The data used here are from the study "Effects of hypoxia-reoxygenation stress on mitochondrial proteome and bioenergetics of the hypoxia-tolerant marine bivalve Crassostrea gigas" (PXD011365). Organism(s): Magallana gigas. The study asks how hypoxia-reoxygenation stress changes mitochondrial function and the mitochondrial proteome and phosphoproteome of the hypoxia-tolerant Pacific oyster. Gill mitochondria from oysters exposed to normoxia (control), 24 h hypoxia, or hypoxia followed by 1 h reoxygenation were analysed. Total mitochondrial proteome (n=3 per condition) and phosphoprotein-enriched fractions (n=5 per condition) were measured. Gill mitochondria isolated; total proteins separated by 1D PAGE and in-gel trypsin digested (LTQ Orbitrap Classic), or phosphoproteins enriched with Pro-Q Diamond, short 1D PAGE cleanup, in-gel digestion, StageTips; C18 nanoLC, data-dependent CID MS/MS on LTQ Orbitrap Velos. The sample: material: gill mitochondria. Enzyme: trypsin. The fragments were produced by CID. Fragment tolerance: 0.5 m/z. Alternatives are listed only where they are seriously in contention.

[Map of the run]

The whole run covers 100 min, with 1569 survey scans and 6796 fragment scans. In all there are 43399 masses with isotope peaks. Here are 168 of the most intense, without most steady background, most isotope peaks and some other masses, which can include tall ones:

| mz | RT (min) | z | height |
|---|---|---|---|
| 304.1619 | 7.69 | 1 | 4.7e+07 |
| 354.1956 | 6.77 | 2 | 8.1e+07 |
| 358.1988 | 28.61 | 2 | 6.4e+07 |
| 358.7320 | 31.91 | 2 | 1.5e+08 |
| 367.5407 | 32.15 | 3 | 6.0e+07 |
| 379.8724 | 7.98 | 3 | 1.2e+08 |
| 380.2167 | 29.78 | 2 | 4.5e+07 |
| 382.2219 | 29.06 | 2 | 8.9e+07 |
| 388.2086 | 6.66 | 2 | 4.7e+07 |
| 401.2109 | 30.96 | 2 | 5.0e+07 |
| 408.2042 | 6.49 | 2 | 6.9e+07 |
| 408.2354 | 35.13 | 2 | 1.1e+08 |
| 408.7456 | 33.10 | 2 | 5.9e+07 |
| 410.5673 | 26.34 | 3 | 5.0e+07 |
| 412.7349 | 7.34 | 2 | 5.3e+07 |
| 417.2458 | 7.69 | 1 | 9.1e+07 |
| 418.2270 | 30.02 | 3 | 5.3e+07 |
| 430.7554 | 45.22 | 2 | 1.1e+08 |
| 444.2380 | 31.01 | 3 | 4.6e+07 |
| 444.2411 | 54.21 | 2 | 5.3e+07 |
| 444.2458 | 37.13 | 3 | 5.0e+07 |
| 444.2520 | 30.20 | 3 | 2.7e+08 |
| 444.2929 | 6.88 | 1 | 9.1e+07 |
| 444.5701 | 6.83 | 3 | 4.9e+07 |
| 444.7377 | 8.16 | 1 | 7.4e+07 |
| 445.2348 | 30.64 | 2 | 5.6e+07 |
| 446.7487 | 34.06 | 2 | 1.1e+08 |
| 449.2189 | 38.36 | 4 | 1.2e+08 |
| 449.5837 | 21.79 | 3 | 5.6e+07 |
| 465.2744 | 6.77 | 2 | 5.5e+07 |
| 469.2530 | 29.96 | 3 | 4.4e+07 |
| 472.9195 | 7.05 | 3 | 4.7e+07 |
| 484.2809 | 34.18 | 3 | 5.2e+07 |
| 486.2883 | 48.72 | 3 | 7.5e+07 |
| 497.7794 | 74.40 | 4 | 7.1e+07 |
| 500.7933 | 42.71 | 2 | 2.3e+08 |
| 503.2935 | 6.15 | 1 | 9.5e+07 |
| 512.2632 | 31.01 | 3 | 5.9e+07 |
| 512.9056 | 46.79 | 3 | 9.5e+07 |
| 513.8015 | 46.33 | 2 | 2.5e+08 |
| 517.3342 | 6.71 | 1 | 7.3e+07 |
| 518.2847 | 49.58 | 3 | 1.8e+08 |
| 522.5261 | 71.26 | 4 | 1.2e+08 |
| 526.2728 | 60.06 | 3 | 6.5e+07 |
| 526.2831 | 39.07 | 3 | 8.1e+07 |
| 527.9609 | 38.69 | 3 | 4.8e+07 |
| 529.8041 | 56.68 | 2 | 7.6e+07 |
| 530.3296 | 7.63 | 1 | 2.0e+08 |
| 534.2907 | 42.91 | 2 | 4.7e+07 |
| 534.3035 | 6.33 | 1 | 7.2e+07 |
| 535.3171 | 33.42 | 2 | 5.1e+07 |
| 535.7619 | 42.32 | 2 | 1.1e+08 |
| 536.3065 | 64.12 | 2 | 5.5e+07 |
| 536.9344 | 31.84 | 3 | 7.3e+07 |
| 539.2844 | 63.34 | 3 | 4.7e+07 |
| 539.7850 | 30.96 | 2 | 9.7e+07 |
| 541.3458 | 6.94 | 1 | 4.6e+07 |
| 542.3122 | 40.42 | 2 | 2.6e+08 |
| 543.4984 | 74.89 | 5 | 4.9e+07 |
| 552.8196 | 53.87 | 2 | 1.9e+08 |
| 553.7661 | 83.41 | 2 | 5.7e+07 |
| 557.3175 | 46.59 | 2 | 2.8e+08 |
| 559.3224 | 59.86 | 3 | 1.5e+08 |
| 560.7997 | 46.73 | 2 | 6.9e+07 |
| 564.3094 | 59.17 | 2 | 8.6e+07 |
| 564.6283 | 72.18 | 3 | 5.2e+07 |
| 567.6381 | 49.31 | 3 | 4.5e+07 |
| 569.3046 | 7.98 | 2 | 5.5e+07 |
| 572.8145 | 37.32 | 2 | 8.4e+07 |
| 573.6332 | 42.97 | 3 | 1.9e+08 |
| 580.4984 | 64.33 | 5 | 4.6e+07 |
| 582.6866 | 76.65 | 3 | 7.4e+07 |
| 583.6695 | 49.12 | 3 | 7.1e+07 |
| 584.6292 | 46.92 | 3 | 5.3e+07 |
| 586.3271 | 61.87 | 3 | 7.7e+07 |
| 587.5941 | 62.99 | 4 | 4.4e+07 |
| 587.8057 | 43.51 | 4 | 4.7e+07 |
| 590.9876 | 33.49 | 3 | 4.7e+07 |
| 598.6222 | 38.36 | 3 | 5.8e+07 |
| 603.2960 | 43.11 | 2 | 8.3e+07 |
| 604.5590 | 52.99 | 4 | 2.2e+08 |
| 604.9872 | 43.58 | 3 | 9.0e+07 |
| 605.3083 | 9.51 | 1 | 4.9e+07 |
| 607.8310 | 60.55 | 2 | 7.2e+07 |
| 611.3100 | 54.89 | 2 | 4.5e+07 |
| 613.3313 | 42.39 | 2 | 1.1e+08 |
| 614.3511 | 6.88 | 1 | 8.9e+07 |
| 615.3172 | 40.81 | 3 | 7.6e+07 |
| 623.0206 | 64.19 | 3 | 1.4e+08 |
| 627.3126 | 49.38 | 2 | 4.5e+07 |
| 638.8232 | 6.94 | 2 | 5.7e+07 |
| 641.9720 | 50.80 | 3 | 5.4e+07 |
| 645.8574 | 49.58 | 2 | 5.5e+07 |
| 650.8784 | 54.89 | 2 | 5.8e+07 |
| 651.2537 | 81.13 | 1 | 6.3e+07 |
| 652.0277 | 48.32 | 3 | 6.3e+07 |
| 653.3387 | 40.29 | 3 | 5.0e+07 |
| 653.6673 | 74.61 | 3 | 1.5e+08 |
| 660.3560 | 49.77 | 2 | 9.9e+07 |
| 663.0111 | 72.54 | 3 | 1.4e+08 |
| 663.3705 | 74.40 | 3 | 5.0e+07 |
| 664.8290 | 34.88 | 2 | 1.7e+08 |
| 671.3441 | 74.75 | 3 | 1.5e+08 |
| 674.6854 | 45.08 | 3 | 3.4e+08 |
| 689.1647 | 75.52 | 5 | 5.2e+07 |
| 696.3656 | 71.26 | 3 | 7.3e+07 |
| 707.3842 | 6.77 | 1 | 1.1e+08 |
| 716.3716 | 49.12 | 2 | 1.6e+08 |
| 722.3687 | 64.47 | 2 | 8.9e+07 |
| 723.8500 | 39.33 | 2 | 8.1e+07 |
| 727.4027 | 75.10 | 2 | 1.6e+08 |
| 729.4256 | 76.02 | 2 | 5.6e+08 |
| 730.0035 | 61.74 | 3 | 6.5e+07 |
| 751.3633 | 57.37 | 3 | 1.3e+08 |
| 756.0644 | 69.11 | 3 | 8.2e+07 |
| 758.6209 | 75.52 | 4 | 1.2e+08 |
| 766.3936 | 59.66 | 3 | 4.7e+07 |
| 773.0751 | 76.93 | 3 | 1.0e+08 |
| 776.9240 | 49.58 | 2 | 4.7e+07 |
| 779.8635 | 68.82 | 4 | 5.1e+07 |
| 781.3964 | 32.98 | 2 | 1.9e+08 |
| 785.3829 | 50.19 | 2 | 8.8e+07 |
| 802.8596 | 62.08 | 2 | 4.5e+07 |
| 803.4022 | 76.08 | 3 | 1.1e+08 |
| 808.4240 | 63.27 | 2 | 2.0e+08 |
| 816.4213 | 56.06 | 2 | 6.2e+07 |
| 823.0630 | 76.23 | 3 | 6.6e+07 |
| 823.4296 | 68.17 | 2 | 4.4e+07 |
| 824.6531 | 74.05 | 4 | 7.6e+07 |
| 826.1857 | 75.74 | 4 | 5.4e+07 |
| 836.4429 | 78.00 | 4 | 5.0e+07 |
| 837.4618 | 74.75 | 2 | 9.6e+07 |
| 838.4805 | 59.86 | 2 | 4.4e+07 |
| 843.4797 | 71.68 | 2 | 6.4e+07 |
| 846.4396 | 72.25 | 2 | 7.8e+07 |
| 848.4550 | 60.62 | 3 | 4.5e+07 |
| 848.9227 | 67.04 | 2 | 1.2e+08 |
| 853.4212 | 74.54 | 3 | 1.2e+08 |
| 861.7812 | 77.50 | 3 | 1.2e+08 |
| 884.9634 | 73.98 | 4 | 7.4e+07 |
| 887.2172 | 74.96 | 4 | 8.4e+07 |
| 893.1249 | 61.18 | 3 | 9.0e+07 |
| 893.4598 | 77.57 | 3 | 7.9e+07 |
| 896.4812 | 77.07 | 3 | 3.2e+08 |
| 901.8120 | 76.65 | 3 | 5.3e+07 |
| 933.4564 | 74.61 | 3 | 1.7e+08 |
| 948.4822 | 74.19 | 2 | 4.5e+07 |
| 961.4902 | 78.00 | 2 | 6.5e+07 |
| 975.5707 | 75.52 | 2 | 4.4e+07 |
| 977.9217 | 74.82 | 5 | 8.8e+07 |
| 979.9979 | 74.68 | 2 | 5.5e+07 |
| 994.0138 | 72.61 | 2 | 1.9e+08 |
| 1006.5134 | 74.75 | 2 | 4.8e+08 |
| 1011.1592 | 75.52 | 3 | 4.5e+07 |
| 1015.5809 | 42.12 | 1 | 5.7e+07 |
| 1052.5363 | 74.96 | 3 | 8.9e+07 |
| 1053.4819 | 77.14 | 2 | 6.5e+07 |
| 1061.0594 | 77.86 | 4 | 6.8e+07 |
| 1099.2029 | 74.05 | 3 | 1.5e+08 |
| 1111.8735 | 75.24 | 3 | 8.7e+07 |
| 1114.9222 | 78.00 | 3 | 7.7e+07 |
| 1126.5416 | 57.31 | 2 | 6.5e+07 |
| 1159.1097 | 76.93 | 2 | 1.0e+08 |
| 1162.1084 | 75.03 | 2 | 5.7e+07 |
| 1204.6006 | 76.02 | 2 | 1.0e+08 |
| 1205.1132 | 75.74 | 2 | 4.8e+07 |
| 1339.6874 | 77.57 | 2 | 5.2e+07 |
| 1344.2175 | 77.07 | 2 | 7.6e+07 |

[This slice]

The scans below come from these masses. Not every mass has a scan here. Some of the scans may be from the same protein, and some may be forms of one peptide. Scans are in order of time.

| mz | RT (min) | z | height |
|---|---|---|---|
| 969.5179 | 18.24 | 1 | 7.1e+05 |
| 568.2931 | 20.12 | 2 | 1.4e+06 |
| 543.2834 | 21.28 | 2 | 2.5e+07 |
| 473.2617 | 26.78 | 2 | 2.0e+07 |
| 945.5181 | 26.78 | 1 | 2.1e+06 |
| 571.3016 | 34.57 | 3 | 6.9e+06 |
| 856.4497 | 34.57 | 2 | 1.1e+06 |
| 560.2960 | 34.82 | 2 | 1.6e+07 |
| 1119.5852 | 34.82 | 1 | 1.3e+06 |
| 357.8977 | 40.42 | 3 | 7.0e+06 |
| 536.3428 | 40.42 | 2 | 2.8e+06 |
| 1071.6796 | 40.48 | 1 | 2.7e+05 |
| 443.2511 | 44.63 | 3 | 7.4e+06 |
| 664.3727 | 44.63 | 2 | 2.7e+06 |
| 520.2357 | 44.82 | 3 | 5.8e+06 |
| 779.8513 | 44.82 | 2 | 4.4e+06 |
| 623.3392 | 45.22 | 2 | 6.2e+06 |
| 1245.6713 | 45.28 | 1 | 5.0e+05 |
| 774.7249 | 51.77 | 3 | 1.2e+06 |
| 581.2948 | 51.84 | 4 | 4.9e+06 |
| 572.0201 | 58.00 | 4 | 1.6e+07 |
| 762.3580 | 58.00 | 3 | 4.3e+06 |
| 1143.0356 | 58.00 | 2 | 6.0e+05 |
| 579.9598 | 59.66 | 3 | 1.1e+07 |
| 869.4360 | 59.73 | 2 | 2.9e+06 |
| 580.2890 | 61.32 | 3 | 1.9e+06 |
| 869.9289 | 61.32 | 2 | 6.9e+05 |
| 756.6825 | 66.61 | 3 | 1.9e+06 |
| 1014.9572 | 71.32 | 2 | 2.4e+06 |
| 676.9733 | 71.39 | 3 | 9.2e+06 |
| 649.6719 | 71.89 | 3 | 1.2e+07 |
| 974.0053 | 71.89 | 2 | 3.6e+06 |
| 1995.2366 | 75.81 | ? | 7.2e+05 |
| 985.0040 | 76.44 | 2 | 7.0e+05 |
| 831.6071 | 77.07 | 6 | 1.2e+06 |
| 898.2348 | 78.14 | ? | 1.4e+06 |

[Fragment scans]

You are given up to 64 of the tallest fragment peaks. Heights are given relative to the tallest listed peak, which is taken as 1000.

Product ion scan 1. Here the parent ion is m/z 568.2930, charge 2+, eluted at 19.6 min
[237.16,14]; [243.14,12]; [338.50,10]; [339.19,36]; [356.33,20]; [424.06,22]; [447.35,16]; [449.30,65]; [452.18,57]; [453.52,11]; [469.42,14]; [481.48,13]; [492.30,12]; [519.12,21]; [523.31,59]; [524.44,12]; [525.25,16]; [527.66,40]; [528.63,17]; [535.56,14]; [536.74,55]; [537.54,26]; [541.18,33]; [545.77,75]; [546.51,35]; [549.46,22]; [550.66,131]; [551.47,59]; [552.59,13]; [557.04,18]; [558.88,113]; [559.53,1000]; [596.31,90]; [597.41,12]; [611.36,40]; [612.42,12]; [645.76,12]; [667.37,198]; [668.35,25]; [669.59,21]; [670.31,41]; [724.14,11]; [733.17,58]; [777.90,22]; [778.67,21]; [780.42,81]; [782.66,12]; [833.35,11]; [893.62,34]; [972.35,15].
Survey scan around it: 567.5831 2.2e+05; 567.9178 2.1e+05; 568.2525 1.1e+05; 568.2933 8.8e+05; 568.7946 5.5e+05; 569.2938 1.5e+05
Peak identities:
339.19	b3-NH3+
449.30	y4+
452.18	b4-NH3+
523.31	b5-NH3+
524.44	b5-NH3+ 13C
559.53	precursor-H2O++
596.31	y5+
597.41	y5+ 13C
667.37	y6+
668.35	y6+ 13C
670.31	b6-NH3+
780.42	y7+
893.62	y8+
Suggested sequence: QNLLAM(ox)SQSK [almost certain, 99%]

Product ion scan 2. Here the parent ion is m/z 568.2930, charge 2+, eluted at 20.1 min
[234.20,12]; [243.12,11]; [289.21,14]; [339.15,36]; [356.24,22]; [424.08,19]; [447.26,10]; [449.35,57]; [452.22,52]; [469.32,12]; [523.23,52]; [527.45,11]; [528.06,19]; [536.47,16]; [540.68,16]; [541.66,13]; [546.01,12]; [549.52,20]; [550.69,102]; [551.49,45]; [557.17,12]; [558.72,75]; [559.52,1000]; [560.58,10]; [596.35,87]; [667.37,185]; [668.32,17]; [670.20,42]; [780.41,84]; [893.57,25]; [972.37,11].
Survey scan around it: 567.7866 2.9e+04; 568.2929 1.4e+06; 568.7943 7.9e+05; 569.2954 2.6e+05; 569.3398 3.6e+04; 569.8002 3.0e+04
Same precursor as scan 1. Shared peaks include scan 1's y4+, y5+, y6+, y7+ and y8+.
Peak identities:
234.20	y2+
339.15	b3-NH3+
356.24	b3+
449.35	y4+
452.22	b4-NH3+
523.23	b5-NH3+
559.52	precursor-H2O++
596.35	y5+
667.37	y6+
668.32	y6+ 13C
780.41	y7+
893.57	y8+
Suggested sequence: QNLLAM(ox)SQSK [almost certain, 99%]

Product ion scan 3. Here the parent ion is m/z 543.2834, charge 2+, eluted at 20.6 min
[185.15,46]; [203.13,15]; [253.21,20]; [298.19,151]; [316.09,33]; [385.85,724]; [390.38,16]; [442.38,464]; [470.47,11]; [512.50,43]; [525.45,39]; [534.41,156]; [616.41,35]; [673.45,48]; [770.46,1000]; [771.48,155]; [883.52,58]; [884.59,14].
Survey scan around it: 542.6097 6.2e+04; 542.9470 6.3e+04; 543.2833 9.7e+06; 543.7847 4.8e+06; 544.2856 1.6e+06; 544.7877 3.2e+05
Peak identities:
185.15	b2-H2O+
203.13	b2+
298.19	b3-H2O+
316.09	b3+
385.85	y7++
390.38	y3+
442.38	y8++
534.41	precursor-H2O++
616.41	y5+
673.45	y6+
770.46	y7+
771.48	y7+ 13C
Suggested sequence: TTLPGPESQR [almost certain, 99%]

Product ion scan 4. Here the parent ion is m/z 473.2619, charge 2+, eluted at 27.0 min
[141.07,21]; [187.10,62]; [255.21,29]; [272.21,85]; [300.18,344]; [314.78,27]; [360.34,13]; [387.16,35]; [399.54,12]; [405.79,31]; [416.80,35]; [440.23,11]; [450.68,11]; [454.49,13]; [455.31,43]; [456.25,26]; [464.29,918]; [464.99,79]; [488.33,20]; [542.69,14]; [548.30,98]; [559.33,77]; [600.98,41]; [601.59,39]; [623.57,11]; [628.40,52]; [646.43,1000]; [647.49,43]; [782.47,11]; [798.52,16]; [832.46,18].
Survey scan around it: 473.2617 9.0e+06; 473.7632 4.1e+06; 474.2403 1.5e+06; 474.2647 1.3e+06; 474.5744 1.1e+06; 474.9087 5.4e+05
Peak identities:
272.21	a2+
300.18	b2+
314.78	y6-H2O++
360.34	y3+
387.16	b3+
416.80	y7++
440.23	b4-H2O+
464.29	precursor-H2O++
559.33	y5+
628.40	y6-H2O+
646.43	y6+
647.49	y6+ 13C
Suggested sequence: LWSAQNVK [almost certain, 99%]

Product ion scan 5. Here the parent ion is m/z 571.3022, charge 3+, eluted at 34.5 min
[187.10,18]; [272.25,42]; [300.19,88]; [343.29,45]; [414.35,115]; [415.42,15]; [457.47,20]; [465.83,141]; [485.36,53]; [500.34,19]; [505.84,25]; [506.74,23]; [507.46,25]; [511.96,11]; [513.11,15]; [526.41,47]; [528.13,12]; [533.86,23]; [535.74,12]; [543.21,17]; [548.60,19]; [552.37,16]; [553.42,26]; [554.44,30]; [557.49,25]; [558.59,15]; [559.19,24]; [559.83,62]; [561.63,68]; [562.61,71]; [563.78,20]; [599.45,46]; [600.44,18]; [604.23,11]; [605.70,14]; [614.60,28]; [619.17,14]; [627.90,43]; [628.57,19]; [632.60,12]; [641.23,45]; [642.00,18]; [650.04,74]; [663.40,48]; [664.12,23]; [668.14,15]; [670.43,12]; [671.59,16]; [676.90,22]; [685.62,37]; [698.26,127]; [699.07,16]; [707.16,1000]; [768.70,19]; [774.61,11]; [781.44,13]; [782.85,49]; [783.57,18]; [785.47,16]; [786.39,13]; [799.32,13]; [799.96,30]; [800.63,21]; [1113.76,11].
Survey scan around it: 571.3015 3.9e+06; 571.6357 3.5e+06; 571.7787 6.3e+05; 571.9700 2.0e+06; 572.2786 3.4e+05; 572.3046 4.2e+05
Peak identities:
300.19	b2+
343.29	y3+
414.35	y4+
415.42	y4+ 13C
457.47	y9++
465.83	y14-H2O+++
485.36	y5+
557.49	b10++
599.45	y6+
600.44	y6+ 13C
614.60	b11++
627.90	y12++
650.04	b12++
663.40	y13++
685.62	b13++
698.26	y14-H2O++ or y14-NH3++
707.16	y14++
785.47	y8+
799.96	y15++
Suggested sequence: LWSAQNVKDANAAAPR [almost certain, 99%]

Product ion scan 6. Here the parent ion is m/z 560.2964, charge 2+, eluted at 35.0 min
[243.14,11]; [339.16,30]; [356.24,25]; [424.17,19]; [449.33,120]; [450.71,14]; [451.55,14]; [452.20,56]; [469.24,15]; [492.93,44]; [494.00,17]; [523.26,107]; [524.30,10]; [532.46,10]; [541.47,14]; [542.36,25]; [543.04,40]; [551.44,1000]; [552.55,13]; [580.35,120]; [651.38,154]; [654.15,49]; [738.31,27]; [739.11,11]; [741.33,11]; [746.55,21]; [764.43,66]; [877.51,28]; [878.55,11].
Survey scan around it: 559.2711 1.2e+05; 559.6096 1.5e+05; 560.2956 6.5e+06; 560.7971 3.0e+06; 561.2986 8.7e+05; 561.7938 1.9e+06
Relative to scan 1, the neutral mass is about 15.99 Da lighter. The peaks in common include scan 1's y4+. Shifted by that mass: scan 1's y5+ to 580.35, y6+ to 651.38, y7+ to 764.43, y8+ to 877.51.
Peak identities:
243.14	b2+
339.16	b3-NH3+
356.24	b3+
449.33	y4+
452.20	b4-NH3+
523.26	b5-NH3+
524.30	b5-NH3+ 13C
551.44	precursor-H2O++
580.35	y5+
651.38	y6+
746.55	y7-H2O+
764.43	y7+
877.51	y8+
878.55	y8+ 13C
Suggested sequence: QNLLAMSQSK [almost certain, 99%]

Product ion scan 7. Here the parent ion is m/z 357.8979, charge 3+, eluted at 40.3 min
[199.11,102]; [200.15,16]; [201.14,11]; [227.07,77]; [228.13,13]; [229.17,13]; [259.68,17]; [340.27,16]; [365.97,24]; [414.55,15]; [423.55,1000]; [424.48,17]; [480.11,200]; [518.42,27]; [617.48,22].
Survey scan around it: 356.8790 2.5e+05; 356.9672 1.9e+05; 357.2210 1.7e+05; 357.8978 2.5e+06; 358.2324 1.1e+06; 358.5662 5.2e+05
Peak identities:
199.11	a2+
227.07	b2+
365.97	y7++
423.55	y8++
480.11	y9++
518.42	y5+
617.48	y6+
Suggested sequence: LLDIVSGVKK [almost certain, 99%]

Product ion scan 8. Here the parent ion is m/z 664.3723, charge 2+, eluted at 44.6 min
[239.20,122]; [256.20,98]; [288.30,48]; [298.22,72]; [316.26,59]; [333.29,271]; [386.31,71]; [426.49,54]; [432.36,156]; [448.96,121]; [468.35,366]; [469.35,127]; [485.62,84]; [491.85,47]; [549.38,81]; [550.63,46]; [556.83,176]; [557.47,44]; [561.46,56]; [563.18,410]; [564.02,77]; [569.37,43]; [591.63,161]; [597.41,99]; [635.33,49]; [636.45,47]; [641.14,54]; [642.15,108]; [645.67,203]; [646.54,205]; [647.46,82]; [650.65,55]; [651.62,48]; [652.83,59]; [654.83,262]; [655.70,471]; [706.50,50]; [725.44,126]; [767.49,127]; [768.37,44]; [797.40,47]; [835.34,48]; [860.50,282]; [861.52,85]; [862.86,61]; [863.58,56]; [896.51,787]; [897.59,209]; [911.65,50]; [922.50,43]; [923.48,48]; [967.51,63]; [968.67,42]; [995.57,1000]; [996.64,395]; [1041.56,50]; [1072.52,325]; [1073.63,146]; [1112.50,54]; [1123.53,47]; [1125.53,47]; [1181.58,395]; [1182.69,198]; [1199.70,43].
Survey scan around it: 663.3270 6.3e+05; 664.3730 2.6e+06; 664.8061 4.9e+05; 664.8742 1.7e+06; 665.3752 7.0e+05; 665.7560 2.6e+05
Peak identities:
239.20	b2-NH3+
256.20	b2+
316.26	y2-NH3+
333.29	y2+
432.36	y3+
448.96	b8++
468.35	b4+
469.35	b4+ 13C
561.46	y4+
569.37	b5+
591.63	b10++
655.70	precursor-H2O++
767.49	b7+
768.37	b7+ 13C
860.50	y7+
861.52	y7+ 13C
896.51	b8+
897.59	b8+ 13C
967.51	a9+
995.57	b9+
996.64	b9+ 13C
1072.52	y9+
1073.63	y9+ 13C
1181.58	b10+
1182.69	b10+ 13C
Suggested sequence: VRPDTVVEVWK [almost certain, 99%]

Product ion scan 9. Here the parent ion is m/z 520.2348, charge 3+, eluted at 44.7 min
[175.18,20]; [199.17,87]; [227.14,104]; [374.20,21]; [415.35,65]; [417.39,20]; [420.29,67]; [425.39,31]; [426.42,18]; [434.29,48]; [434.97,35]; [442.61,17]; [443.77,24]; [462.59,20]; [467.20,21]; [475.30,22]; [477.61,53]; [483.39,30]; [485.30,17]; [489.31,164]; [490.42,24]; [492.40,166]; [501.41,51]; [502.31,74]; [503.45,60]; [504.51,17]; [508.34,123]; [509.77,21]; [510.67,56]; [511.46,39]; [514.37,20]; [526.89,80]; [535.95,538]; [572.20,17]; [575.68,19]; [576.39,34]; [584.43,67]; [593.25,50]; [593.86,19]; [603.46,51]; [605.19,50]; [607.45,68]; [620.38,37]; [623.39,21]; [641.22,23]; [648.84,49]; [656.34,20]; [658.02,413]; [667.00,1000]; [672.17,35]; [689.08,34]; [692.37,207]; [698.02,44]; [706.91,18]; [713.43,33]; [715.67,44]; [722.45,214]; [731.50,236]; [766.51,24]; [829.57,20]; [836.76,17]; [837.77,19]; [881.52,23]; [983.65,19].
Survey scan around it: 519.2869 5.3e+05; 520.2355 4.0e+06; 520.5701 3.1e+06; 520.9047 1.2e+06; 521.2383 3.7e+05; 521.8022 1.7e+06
Peak identities:
199.17	a2+
227.14	b2+
374.20	b3+
415.35	y7++
434.29	b8++
443.77	y8++
489.31	b4+
490.42	b4+ 13C
492.40	y9++
526.89	y10-H2O++
535.95	y10++
593.25	y11++
605.19	y5+
658.02	y12-H2O++
667.00	y12++
692.37	y6+
722.45	y13-H2O++
731.50	y13++
Suggested sequence: PEFDSPGHSQSWGK [almost certain, 99%]

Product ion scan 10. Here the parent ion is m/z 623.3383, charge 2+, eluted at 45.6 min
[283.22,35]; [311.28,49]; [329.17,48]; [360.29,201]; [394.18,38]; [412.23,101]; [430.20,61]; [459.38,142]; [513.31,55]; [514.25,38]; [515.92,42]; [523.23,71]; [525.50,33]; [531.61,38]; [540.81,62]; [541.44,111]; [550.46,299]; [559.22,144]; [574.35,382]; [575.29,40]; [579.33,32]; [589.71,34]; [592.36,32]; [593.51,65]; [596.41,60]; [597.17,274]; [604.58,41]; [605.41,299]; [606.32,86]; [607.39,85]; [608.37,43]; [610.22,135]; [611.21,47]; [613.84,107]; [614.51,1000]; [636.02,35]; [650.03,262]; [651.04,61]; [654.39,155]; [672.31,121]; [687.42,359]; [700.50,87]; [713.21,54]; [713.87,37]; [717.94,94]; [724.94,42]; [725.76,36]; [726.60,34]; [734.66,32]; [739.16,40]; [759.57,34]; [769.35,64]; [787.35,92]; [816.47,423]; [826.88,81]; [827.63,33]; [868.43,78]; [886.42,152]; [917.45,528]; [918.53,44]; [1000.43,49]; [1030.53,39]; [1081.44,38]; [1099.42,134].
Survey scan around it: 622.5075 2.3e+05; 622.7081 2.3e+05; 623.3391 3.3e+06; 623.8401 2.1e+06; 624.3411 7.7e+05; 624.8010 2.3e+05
Peak identities:
311.28	b4-H2O+
329.17	b4+
360.29	y3+
412.23	b5-H2O+
430.20	b5+
459.38	y4+ or y8++
550.46	y10-H2O++
559.22	b6+
574.35	y5+
575.29	y5+ 13C
614.51	precursor-H2O++
654.39	b7-H2O+
672.31	b7+
687.42	y6+
769.35	b8-H2O+
787.35	b8+
816.47	y7+
868.43	b9-H2O+
886.42	b9+
917.45	y8+
918.53	y8+ 13C
1000.43	b10+
1030.53	y9+
1081.44	b11-H2O+
1099.42	b11+
Suggested sequence: AGSLTELDVNVK [almost certain, 99%]

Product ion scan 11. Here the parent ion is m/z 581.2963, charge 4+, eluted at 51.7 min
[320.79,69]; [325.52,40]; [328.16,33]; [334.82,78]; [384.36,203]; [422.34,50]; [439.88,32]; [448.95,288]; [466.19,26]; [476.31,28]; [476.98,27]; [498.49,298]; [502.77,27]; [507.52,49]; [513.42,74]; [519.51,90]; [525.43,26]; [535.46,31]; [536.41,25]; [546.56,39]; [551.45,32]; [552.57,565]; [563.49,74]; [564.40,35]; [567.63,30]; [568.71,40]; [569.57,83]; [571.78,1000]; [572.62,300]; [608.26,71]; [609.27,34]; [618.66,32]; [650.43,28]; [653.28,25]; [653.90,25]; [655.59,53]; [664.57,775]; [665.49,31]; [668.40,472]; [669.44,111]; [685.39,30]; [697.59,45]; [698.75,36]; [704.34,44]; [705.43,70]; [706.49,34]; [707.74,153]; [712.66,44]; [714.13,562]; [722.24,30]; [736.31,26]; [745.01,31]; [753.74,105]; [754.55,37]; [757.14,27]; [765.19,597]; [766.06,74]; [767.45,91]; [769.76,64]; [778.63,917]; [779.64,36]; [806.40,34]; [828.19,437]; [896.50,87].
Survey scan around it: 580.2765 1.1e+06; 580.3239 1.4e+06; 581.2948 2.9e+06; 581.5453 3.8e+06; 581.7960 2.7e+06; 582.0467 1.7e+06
Compared with scan 8, the neutral mass is about 994.43 Da heavier. Recurring here: scan 8's b7+, b8+ and b8++.
Peak identities:
384.36	b7++
448.95	b8++
498.49	b9++
519.51	y13+++
552.57	y14+++
608.26	y5+
609.27	y5+ 13C
650.43	b6-H2O+
664.57	y11++
668.40	b6+
669.44	b6+ 13C
714.13	y12++
736.31	y6+
767.45	b7+
778.63	y13++
828.19	y14++
896.50	b8+
Suggested sequence: VRPDTVVEVWKGGYQNEMSK [almost certain, 99%]

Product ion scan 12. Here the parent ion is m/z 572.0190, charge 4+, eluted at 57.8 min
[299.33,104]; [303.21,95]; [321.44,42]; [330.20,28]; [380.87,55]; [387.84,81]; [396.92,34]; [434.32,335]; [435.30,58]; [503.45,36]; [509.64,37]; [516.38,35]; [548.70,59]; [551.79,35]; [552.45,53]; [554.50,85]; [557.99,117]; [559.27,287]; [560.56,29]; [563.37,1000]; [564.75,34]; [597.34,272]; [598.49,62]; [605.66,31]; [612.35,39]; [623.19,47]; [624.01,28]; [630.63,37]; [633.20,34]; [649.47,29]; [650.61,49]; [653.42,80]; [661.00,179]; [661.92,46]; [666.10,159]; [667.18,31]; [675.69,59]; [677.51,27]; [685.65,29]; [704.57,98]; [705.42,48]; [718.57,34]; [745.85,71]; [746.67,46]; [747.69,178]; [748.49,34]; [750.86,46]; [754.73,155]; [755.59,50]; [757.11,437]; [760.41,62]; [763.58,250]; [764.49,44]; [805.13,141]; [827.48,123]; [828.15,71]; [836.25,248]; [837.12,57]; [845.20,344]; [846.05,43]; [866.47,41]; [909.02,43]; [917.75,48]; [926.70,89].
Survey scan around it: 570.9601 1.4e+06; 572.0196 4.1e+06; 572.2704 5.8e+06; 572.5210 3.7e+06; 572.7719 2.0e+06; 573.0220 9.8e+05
Peak identities:
299.33	y4++
303.21	y2+
434.32	y3+
435.30	y3+ 13C
559.27	b5-NH3+
597.34	y4+
598.49	y4+ 13C
666.10	y10++
677.51	b6+
704.57	b17+++
747.69	y11++
760.41	y5+
763.58	b13++
805.13	y12++
845.20	b14++
926.70	b15++
Suggested sequence: QKDFGTDYAKLEEYYMQR [almost certain, 99%]

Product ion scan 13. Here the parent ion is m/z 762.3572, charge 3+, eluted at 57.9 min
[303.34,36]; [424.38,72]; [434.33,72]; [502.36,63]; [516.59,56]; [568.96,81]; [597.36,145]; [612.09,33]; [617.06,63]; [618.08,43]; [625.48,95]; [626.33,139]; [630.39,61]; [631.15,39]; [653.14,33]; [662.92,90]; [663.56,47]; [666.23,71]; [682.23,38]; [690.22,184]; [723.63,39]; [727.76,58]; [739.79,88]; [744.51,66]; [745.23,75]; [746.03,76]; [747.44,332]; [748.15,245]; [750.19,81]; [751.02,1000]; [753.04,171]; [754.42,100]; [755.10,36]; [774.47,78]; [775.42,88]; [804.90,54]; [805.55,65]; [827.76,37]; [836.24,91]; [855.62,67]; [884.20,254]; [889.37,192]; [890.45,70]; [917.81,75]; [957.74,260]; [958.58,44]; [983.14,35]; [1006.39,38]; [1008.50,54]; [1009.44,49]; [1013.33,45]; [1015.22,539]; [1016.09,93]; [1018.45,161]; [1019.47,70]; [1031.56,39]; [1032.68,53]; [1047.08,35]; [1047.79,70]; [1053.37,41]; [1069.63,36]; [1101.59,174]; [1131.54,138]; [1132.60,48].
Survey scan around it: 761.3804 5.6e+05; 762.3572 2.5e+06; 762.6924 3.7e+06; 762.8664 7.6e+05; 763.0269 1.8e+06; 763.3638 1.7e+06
The same neutral mass as scan 12, in a different charge state and at about the same time. The peaks in common include that scan's y2+, y3+, y4+, y11++ and y12++.
Peak identities:
303.34	y2+
434.33	y3+
568.96	b10-H2O++
597.36	y4+
625.48	b11-H2O++
630.39	y9++
690.22	b12-H2O++ or b12-NH3++
747.44	y11++
754.42	b13-H2O++
775.42	b7-NH3+
804.90	y12++
855.62	y13++
884.20	y14++
889.37	y6+
890.45	y6+ 13C
957.74	y15++
1008.50	b9-H2O+
1015.22	y16++
1018.45	y7+
1019.47	y7+ 13C
1131.54	y8+
1132.60	y8+ 13C
Suggested sequence: QKDFGTDYAKLEEYYMQR [almost certain, 99%]

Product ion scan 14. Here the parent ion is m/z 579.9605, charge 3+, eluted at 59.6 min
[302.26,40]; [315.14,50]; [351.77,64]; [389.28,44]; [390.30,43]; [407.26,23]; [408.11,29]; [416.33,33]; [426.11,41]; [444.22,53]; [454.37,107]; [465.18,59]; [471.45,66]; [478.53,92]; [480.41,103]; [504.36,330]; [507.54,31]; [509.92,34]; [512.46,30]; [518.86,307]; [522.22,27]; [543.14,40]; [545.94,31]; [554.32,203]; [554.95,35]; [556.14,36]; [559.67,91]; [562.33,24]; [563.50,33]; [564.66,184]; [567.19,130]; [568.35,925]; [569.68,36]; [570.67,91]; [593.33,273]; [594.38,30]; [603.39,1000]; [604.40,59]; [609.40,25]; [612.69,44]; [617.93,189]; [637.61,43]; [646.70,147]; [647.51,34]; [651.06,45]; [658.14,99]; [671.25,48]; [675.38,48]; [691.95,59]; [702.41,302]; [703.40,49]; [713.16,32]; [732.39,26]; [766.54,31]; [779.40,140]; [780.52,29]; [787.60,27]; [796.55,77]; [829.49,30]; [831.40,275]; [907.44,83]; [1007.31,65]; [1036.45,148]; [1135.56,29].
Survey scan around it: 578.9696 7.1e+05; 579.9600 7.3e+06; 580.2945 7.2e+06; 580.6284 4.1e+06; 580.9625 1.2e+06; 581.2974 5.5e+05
Peak identities:
351.77	y7++
389.28	y4+
416.33	y8++
454.37	b7++
480.41	y9++
504.36	y5+
518.86	b8++
568.35	b9++
593.33	b5+
594.38	b5+ 13C
603.39	y6+
604.40	y6+ 13C
617.93	b10++
675.38	b11++
702.41	y7+
703.40	y7+ 13C
732.39	b12++
779.40	b6+
780.52	b6+ 13C
831.40	y8+
907.44	b7+
1036.45	b8+
1135.56	b9+
Suggested sequence: KGYMIWQEVVDNGAK [almost certain, 99%]

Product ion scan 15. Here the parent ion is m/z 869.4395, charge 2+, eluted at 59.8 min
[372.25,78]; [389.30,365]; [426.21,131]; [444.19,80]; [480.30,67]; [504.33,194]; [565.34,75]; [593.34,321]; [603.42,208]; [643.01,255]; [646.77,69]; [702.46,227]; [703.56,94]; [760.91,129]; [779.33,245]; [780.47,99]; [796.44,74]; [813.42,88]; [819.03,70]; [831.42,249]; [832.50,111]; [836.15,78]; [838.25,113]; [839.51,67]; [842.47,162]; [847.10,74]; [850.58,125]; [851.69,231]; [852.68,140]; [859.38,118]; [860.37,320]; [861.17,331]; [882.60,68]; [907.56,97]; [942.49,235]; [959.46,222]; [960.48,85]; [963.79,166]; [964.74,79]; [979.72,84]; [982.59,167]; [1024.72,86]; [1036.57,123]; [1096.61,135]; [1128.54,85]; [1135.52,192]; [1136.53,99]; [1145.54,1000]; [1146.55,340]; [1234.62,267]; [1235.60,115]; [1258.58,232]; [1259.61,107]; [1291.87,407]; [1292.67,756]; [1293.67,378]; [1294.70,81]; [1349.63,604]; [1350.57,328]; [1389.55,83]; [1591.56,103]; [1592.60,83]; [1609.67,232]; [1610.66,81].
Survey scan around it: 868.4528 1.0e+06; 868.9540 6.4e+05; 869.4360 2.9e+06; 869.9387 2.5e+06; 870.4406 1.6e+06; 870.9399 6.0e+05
The same neutral mass as scan 14, in a different charge state and at about the same time. The peaks in common include scan 14's b7+, b8+, b9+, y4+, y5+, y6+, y7+ and y8+.
Peak identities:
372.25	y4-NH3+
389.30	y4+
504.33	y5+
565.34	a5+
593.34	b5+
603.42	y6+
702.46	y7+
703.56	y7+ 13C
760.91	b13++
779.33	b6+
780.47	b6+ 13C
813.42	y8-H2O+
831.42	y8+
832.50	y8+ 13C
860.37	precursor-H2O++
907.56	b7+
942.49	y9-NH3+
959.46	y9+
960.48	y9+ 13C
1036.57	b8+
1128.54	y10-NH3+
1135.52	b9+
1136.53	b9+ 13C
1145.54	y10+
1146.55	y10+ 13C
1234.62	b10+
1235.60	b10+ 13C
1258.58	y11+
1259.61	y11+ 13C
1349.63	b11+
1350.57	b11+ 13C
1389.55	y12+
1609.67	y14+
1610.66	y14+ 13C
Suggested sequence: KGYMIWQEVVDNGAK [almost certain, 99%]

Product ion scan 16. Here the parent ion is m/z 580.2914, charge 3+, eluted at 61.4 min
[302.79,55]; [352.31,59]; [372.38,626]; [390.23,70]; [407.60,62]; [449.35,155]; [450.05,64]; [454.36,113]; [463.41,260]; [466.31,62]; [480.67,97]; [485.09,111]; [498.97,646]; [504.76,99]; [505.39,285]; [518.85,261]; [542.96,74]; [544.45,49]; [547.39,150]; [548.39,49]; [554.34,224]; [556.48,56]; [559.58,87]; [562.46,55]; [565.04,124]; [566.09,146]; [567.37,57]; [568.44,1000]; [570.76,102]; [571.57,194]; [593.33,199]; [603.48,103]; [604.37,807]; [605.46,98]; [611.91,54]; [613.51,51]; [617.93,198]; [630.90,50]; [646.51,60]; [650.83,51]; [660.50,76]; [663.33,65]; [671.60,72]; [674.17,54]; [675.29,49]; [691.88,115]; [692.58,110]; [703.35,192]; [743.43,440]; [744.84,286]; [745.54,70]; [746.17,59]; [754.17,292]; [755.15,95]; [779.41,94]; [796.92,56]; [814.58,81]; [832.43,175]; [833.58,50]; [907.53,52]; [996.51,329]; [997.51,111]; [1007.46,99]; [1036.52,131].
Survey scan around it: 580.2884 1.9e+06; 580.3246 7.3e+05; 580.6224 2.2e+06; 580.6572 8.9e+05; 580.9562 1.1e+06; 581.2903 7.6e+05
Relative to scan 15, the neutral mass is about 0.99 Da heavier. Recurring here: scan 15's b5+, b6+, b7+ and b8+.
Peak identities:
302.79	y6++
352.31	y7++
390.23	y4+
454.36	b7++
480.67	y9++
505.39	y5+
518.85	b8++
568.44	b9++
593.33	b5+
604.37	y6+
605.46	y6+ 13C
617.93	b10++
703.35	y7+
779.41	b6+
832.43	y8+
833.58	y8+ 13C
907.53	b7+
1036.52	b8+
Suggested sequence: KGYMIWQEVVDN(deam)GAK [highly likely, 85%]; alternatively another sequence or form [less likely, 15%]

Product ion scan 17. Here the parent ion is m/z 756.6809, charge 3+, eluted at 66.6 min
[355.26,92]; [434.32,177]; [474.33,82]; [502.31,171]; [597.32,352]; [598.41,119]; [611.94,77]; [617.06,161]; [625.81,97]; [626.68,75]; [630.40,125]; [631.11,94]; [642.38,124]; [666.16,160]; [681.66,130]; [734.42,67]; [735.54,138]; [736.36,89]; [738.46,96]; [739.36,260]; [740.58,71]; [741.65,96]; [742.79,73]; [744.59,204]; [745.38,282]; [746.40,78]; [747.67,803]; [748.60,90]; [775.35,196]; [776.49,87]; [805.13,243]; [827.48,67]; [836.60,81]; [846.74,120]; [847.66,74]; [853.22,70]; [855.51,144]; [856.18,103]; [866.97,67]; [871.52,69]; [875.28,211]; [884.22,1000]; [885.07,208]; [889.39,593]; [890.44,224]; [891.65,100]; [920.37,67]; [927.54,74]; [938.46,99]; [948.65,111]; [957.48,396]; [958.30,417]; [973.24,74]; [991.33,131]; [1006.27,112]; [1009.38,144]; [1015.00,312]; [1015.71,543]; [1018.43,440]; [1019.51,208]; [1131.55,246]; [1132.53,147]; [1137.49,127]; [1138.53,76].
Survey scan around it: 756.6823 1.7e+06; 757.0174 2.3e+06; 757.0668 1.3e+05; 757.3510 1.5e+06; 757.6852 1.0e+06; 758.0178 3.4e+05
Compared with scan 12, the neutral mass is about 17.03 Da lighter. Shared peaks include scan 12's y3+, y4+, y10++, y11++ and y12++. Moved by the same mass, divided by the ion's charge: that scan's b14++ to 836.60.
Peak identities:
355.26	b3+
434.32	y3+
502.31	b4+
597.32	y4+
598.41	y4+ 13C
617.06	b11-H2O++
625.81	b11++
630.40	y9++
642.38	b6-H2O+
666.16	y10++
747.67	y11++
775.35	b7+
776.49	b7+ 13C
805.13	y12++
827.48	b14-H2O++
836.60	b14++
855.51	y13++
871.52	y6-H2O+
884.22	y14++
889.39	y6+
890.44	y6+ 13C
920.37	b8-H2O+
938.46	b8+
948.65	y15-H2O++
957.48	y15++
1009.38	b9+
1015.00	y16++
1018.43	y7+
1019.51	y7+ 13C
1131.55	y8+
1132.53	y8+ 13C
1137.49	b10+
1138.53	b10+ 13C
Suggested sequence: (pyro)-QKDFGTDYAKLEEYYMQR [almost certain, 99%]

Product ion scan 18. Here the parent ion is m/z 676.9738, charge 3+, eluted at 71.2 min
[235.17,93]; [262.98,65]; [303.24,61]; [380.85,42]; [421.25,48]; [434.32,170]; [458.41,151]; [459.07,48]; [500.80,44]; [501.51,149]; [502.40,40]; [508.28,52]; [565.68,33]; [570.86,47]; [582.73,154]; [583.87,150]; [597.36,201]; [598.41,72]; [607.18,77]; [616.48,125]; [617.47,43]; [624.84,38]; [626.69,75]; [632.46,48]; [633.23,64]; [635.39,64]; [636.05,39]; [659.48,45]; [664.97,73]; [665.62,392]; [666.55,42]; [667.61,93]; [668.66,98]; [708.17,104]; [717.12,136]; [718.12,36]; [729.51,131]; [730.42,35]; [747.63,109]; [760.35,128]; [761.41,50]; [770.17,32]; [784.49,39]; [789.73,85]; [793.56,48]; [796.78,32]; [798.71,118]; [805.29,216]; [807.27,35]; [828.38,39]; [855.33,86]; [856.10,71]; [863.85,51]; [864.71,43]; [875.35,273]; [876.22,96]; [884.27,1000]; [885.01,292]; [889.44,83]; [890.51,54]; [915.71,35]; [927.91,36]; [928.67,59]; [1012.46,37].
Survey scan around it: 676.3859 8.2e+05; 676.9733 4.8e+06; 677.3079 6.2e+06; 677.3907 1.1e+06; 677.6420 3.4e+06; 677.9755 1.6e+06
Relative to scan 12, this peptide measures about 256.15 Da lighter. Shared peaks include scan 12's y2+, y3+, y4+, y5+, y10++, y11++ and y12++. Moved by the same mass, divided by the ion's charge: that scan's b6+ to 421.25 (b4+ here), b13++ to 635.39 (b11++ here), b14++ to 717.12 (b12++ here), b15++ to 798.71 (b13++ here).
Peak identities:
235.17	a2+
303.24	y2+
421.25	b4+
434.32	y3+
597.36	y4+
598.41	y4+ 13C
635.39	b11++
665.62	y10++
717.12	b12++
747.63	y11++
760.35	y5+
761.41	y5+ 13C
798.71	b13++
805.29	y12++
884.27	y14++
889.44	y6+
890.51	y6+ 13C
927.91	b15++
Suggested sequence: DFGTDYAKLEEYYMQR [almost certain, 99%]

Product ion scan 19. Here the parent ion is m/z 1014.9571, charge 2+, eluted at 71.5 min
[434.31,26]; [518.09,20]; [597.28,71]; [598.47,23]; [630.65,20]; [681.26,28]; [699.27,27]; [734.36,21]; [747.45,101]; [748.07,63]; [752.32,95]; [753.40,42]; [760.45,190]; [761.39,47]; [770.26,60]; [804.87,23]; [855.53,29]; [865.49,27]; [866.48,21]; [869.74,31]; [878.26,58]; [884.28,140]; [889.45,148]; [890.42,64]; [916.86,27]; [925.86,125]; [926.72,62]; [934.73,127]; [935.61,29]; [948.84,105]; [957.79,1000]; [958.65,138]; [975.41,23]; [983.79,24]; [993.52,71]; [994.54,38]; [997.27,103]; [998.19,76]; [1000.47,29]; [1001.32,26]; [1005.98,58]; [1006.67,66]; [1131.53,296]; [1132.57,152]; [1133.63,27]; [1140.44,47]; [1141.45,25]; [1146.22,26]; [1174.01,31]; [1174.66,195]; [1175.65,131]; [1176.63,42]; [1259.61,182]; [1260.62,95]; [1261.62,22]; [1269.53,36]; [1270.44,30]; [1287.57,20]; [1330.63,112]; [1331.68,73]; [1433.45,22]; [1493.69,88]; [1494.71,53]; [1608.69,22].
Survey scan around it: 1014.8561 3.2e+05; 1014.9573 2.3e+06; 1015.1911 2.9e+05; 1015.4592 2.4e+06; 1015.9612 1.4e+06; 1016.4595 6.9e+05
The same neutral mass as scan 18, in a different charge state and at about the same time. Recurring here: scan 18's y3+, y4+, y5+, y6+, y11++, y12++ and y14++.
Peak identities:
434.31	y3+
518.09	b5-H2O+
597.28	y4+
598.47	y4+ 13C
681.26	b6-H2O+
699.27	b6+
747.45	y11++
752.32	b7-H2O+
753.40	b7-H2O+ 13C
760.45	y5+
761.39	y5+ 13C
770.26	b7+
804.87	y12++
884.28	y14++
889.45	y6+
890.42	y6+ 13C
957.79	y15++
993.52	b9-H2O+
1000.47	y7-H2O+
1005.98	precursor-H2O++
1131.53	y8+
1132.57	y8+ 13C
1140.44	b10+
1141.45	b10+ 13C
1259.61	y9+
1260.62	y9+ 13C
1269.53	b11+
1270.44	b11+ 13C
1330.63	y10+
1331.68	y10+ 13C
1493.69	y11+
1494.71	y11+ 13C
1608.69	y12+
Suggested sequence: DFGTDYAKLEEYYMQR [almost certain, 99%]

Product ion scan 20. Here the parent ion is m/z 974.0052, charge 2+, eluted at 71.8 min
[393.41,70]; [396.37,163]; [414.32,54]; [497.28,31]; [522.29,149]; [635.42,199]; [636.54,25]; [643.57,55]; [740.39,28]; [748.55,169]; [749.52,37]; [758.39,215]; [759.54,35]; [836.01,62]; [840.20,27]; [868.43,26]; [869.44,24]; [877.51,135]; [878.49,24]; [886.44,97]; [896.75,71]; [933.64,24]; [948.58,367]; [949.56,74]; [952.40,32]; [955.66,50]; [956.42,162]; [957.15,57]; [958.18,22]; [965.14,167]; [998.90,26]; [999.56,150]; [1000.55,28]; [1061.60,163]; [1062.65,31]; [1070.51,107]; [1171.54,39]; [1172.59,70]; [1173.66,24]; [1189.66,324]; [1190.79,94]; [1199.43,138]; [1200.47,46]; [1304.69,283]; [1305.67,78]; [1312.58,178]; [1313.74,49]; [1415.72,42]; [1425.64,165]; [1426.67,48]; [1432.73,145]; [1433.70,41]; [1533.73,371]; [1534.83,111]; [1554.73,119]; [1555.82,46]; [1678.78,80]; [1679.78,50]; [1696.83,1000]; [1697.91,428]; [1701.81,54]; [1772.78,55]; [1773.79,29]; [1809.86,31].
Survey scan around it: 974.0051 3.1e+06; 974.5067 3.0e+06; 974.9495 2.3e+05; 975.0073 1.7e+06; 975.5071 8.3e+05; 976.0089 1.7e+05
Peak identities:
393.41	y3+
414.32	b3+
497.28	b4-H2O+
522.29	y4+
635.42	y5+
636.54	y5+ 13C
740.39	b6-H2O+
748.55	y6+
749.52	y6+ 13C
758.39	b6+
759.54	b6+ 13C
868.43	b7-H2O+
877.51	y7+
878.49	y7+ 13C
886.44	b7+
948.58	y8+
949.56	y8+ 13C
965.14	precursor-H2O++
999.56	b8+
1000.55	b8+ 13C
1061.60	y9+
1062.65	y9+ 13C
1070.51	b9+
1172.59	y10-NH3+
1173.66	y10-NH3+ 13C
1189.66	y10+
1190.79	y10+ 13C
1199.43	b10+
1200.47	b10+ 13C
1304.69	y11+
1305.67	y11+ 13C
1312.58	b11+
1313.74	b11+ 13C
1415.72	y12-NH3+
1425.64	b12+
1426.67	b12+ 13C
1432.73	y12+
1433.70	y12+ 13C
1533.73	y13+
1534.83	y13+ 13C
1554.73	b13+
1555.82	b13+ 13C
1678.78	y14-H2O+
1696.83	y14+
1697.91	y14+ 13C
1701.81	b14+
1772.78	b15+
1773.79	b15+ 13C
1809.86	y15+
Suggested sequence: HIYTQDQIAEIIEFAR [almost certain, 99%]

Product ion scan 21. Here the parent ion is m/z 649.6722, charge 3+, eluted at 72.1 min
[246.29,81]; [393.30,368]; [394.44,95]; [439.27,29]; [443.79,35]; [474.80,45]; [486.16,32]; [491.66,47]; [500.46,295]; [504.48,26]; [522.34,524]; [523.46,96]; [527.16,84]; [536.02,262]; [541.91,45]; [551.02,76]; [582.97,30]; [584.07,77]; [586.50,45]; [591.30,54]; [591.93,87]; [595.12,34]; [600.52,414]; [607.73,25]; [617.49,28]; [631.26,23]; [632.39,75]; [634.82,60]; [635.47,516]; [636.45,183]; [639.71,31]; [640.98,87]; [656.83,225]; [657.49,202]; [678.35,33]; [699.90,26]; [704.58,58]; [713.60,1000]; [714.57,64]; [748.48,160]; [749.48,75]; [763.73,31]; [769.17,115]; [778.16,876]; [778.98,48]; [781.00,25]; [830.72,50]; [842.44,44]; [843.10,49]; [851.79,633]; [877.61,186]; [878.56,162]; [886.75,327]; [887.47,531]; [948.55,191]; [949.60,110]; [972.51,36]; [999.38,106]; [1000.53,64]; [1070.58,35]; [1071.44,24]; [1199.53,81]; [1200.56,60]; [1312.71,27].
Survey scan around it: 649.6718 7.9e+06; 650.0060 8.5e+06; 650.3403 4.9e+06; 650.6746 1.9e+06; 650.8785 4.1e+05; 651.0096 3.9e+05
Same neutral mass as scan 20, in a different charge state and at about the same time. Recurring here: scan 20's b10+, b11+, y3+, y4+, y5+, y6+, y7+ and y8+.
Peak identities:
246.29	y2+
393.30	y3+
394.44	y3+ 13C
439.27	y7++
443.79	b7++
474.80	y8++
500.46	b8++
522.34	y4+
523.46	y4+ 13C
527.16	b9-H2O++ or b9-NH3++
536.02	b9++
586.50	y10-H2O++
600.52	b10++
617.49	y5-H2O+
635.47	y5+
636.45	y5+ 13C
656.83	b11++
704.58	b12-H2O++
713.60	b12++
748.48	y6+
749.48	y6+ 13C
769.17	b13-H2O++
778.16	b13++
851.79	b14++
877.61	y7+
886.75	b15++
948.55	y8+
949.60	y8+ 13C
1070.58	b9+
1071.44	b9+ 13C
1199.53	b10+
1200.56	b10+ 13C
1312.71	b11+
Suggested sequence: HIYTQDQIAEIIEFAR [almost certain, 99%]

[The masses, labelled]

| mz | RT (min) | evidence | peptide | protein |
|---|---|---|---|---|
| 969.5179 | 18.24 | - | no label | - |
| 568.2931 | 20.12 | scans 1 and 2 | QNLLAM(ox)SQSK | beta-N-acetylhexosaminidase (A0A8W8HTQ4) |
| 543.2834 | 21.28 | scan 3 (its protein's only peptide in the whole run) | TTLPGPESQR | 4-aminobutyrate aminotransferase, mitochondrial (A0A8W8M0I2) (rests on one peptide) |
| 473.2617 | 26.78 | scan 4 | LWSAQNVK | beta-N-acetylhexosaminidase (A0A8W8HTQ4) |
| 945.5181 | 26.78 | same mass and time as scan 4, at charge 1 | LWSAQNVK | beta-N-acetylhexosaminidase (A0A8W8HTQ4) |
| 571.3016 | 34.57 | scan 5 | LWSAQNVKDANAAAPR | beta-N-acetylhexosaminidase (A0A8W8HTQ4) |
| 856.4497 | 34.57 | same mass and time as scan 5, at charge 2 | LWSAQNVKDANAAAPR | beta-N-acetylhexosaminidase (A0A8W8HTQ4) |
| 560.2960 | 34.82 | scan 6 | QNLLAMSQSK | beta-N-acetylhexosaminidase (A0A8W8HTQ4) |
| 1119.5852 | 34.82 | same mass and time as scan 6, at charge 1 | QNLLAMSQSK | beta-N-acetylhexosaminidase (A0A8W8HTQ4) |
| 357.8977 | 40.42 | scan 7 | LLDIVSGVKK | a variant or close relative of beta-N-acetylhexosaminidase (A0A8W8HTQ4) |
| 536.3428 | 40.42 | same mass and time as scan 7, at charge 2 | LLDIVSGVKK | a variant or close relative of beta-N-acetylhexosaminidase (A0A8W8HTQ4) |
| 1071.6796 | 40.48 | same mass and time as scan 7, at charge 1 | LLDIVSGVKK | a variant or close relative of beta-N-acetylhexosaminidase (A0A8W8HTQ4) |
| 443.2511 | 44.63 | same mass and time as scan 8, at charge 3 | VRPDTVVEVWK | beta-N-acetylhexosaminidase (A0A8W8HTQ4) |
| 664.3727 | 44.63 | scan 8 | VRPDTVVEVWK | beta-N-acetylhexosaminidase (A0A8W8HTQ4) |
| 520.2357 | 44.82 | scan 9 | PEFDSPGHSQSWGK | beta-N-acetylhexosaminidase (A0A8W8HTQ4) |
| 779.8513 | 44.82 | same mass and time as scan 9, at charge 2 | PEFDSPGHSQSWGK | beta-N-acetylhexosaminidase (A0A8W8HTQ4) |
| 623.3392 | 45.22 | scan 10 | AGSLTELDVNVK | beta-N-acetylhexosaminidase (A0A8W8HTQ4) |
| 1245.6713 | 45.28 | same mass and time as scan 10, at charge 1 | AGSLTELDVNVK | beta-N-acetylhexosaminidase (A0A8W8HTQ4) |
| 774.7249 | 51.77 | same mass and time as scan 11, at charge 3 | VRPDTVVEVWKGGYQNEMSK | beta-N-acetylhexosaminidase (A0A8W8HTQ4) |
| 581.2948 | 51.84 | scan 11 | VRPDTVVEVWKGGYQNEMSK | beta-N-acetylhexosaminidase (A0A8W8HTQ4) |
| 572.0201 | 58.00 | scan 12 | QKDFGTDYAKLEEYYMQR | beta-N-acetylhexosaminidase (A0A8W8HTQ4) |
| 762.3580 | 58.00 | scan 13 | QKDFGTDYAKLEEYYMQR | beta-N-acetylhexosaminidase (A0A8W8HTQ4) |
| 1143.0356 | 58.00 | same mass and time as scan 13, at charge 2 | QKDFGTDYAKLEEYYMQR | beta-N-acetylhexosaminidase (A0A8W8HTQ4) |
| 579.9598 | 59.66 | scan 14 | KGYMIWQEVVDNGAK | beta-N-acetylhexosaminidase (A0A8W8HTQ4) |
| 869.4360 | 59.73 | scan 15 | KGYMIWQEVVDNGAK | beta-N-acetylhexosaminidase (A0A8W8HTQ4) |
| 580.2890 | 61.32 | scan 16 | KGYMIWQEVVDN(deam)GAK | beta-N-acetylhexosaminidase (A0A8W8HTQ4) |
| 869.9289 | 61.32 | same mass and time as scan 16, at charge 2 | KGYMIWQEVVDN(deam)GAK | beta-N-acetylhexosaminidase (A0A8W8HTQ4) |
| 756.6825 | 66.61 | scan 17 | (pyro)-QKDFGTDYAKLEEYYMQR | beta-N-acetylhexosaminidase (A0A8W8HTQ4) |
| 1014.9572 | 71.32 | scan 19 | DFGTDYAKLEEYYMQR | beta-N-acetylhexosaminidase (A0A8W8HTQ4) |
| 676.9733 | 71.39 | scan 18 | DFGTDYAKLEEYYMQR | beta-N-acetylhexosaminidase (A0A8W8HTQ4) |
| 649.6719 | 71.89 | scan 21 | HIYTQDQIAEIIEFAR | beta-N-acetylhexosaminidase (A0A8W8HTQ4) |
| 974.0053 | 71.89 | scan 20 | HIYTQDQIAEIIEFAR | beta-N-acetylhexosaminidase (A0A8W8HTQ4) |
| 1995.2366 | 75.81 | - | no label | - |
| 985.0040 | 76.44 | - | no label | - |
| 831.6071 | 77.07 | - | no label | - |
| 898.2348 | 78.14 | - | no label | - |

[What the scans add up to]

- Scans 1, 2, 4, 5, 6, 7, 8, 9, 10, 11, 12, 13, 14, 15, 16, 17, 18, 19, 20 and 21: 12 peptides of beta-N-acetylhexosaminidase (A0A8W8HTQ4, Magallana gigas) or of its close relatives.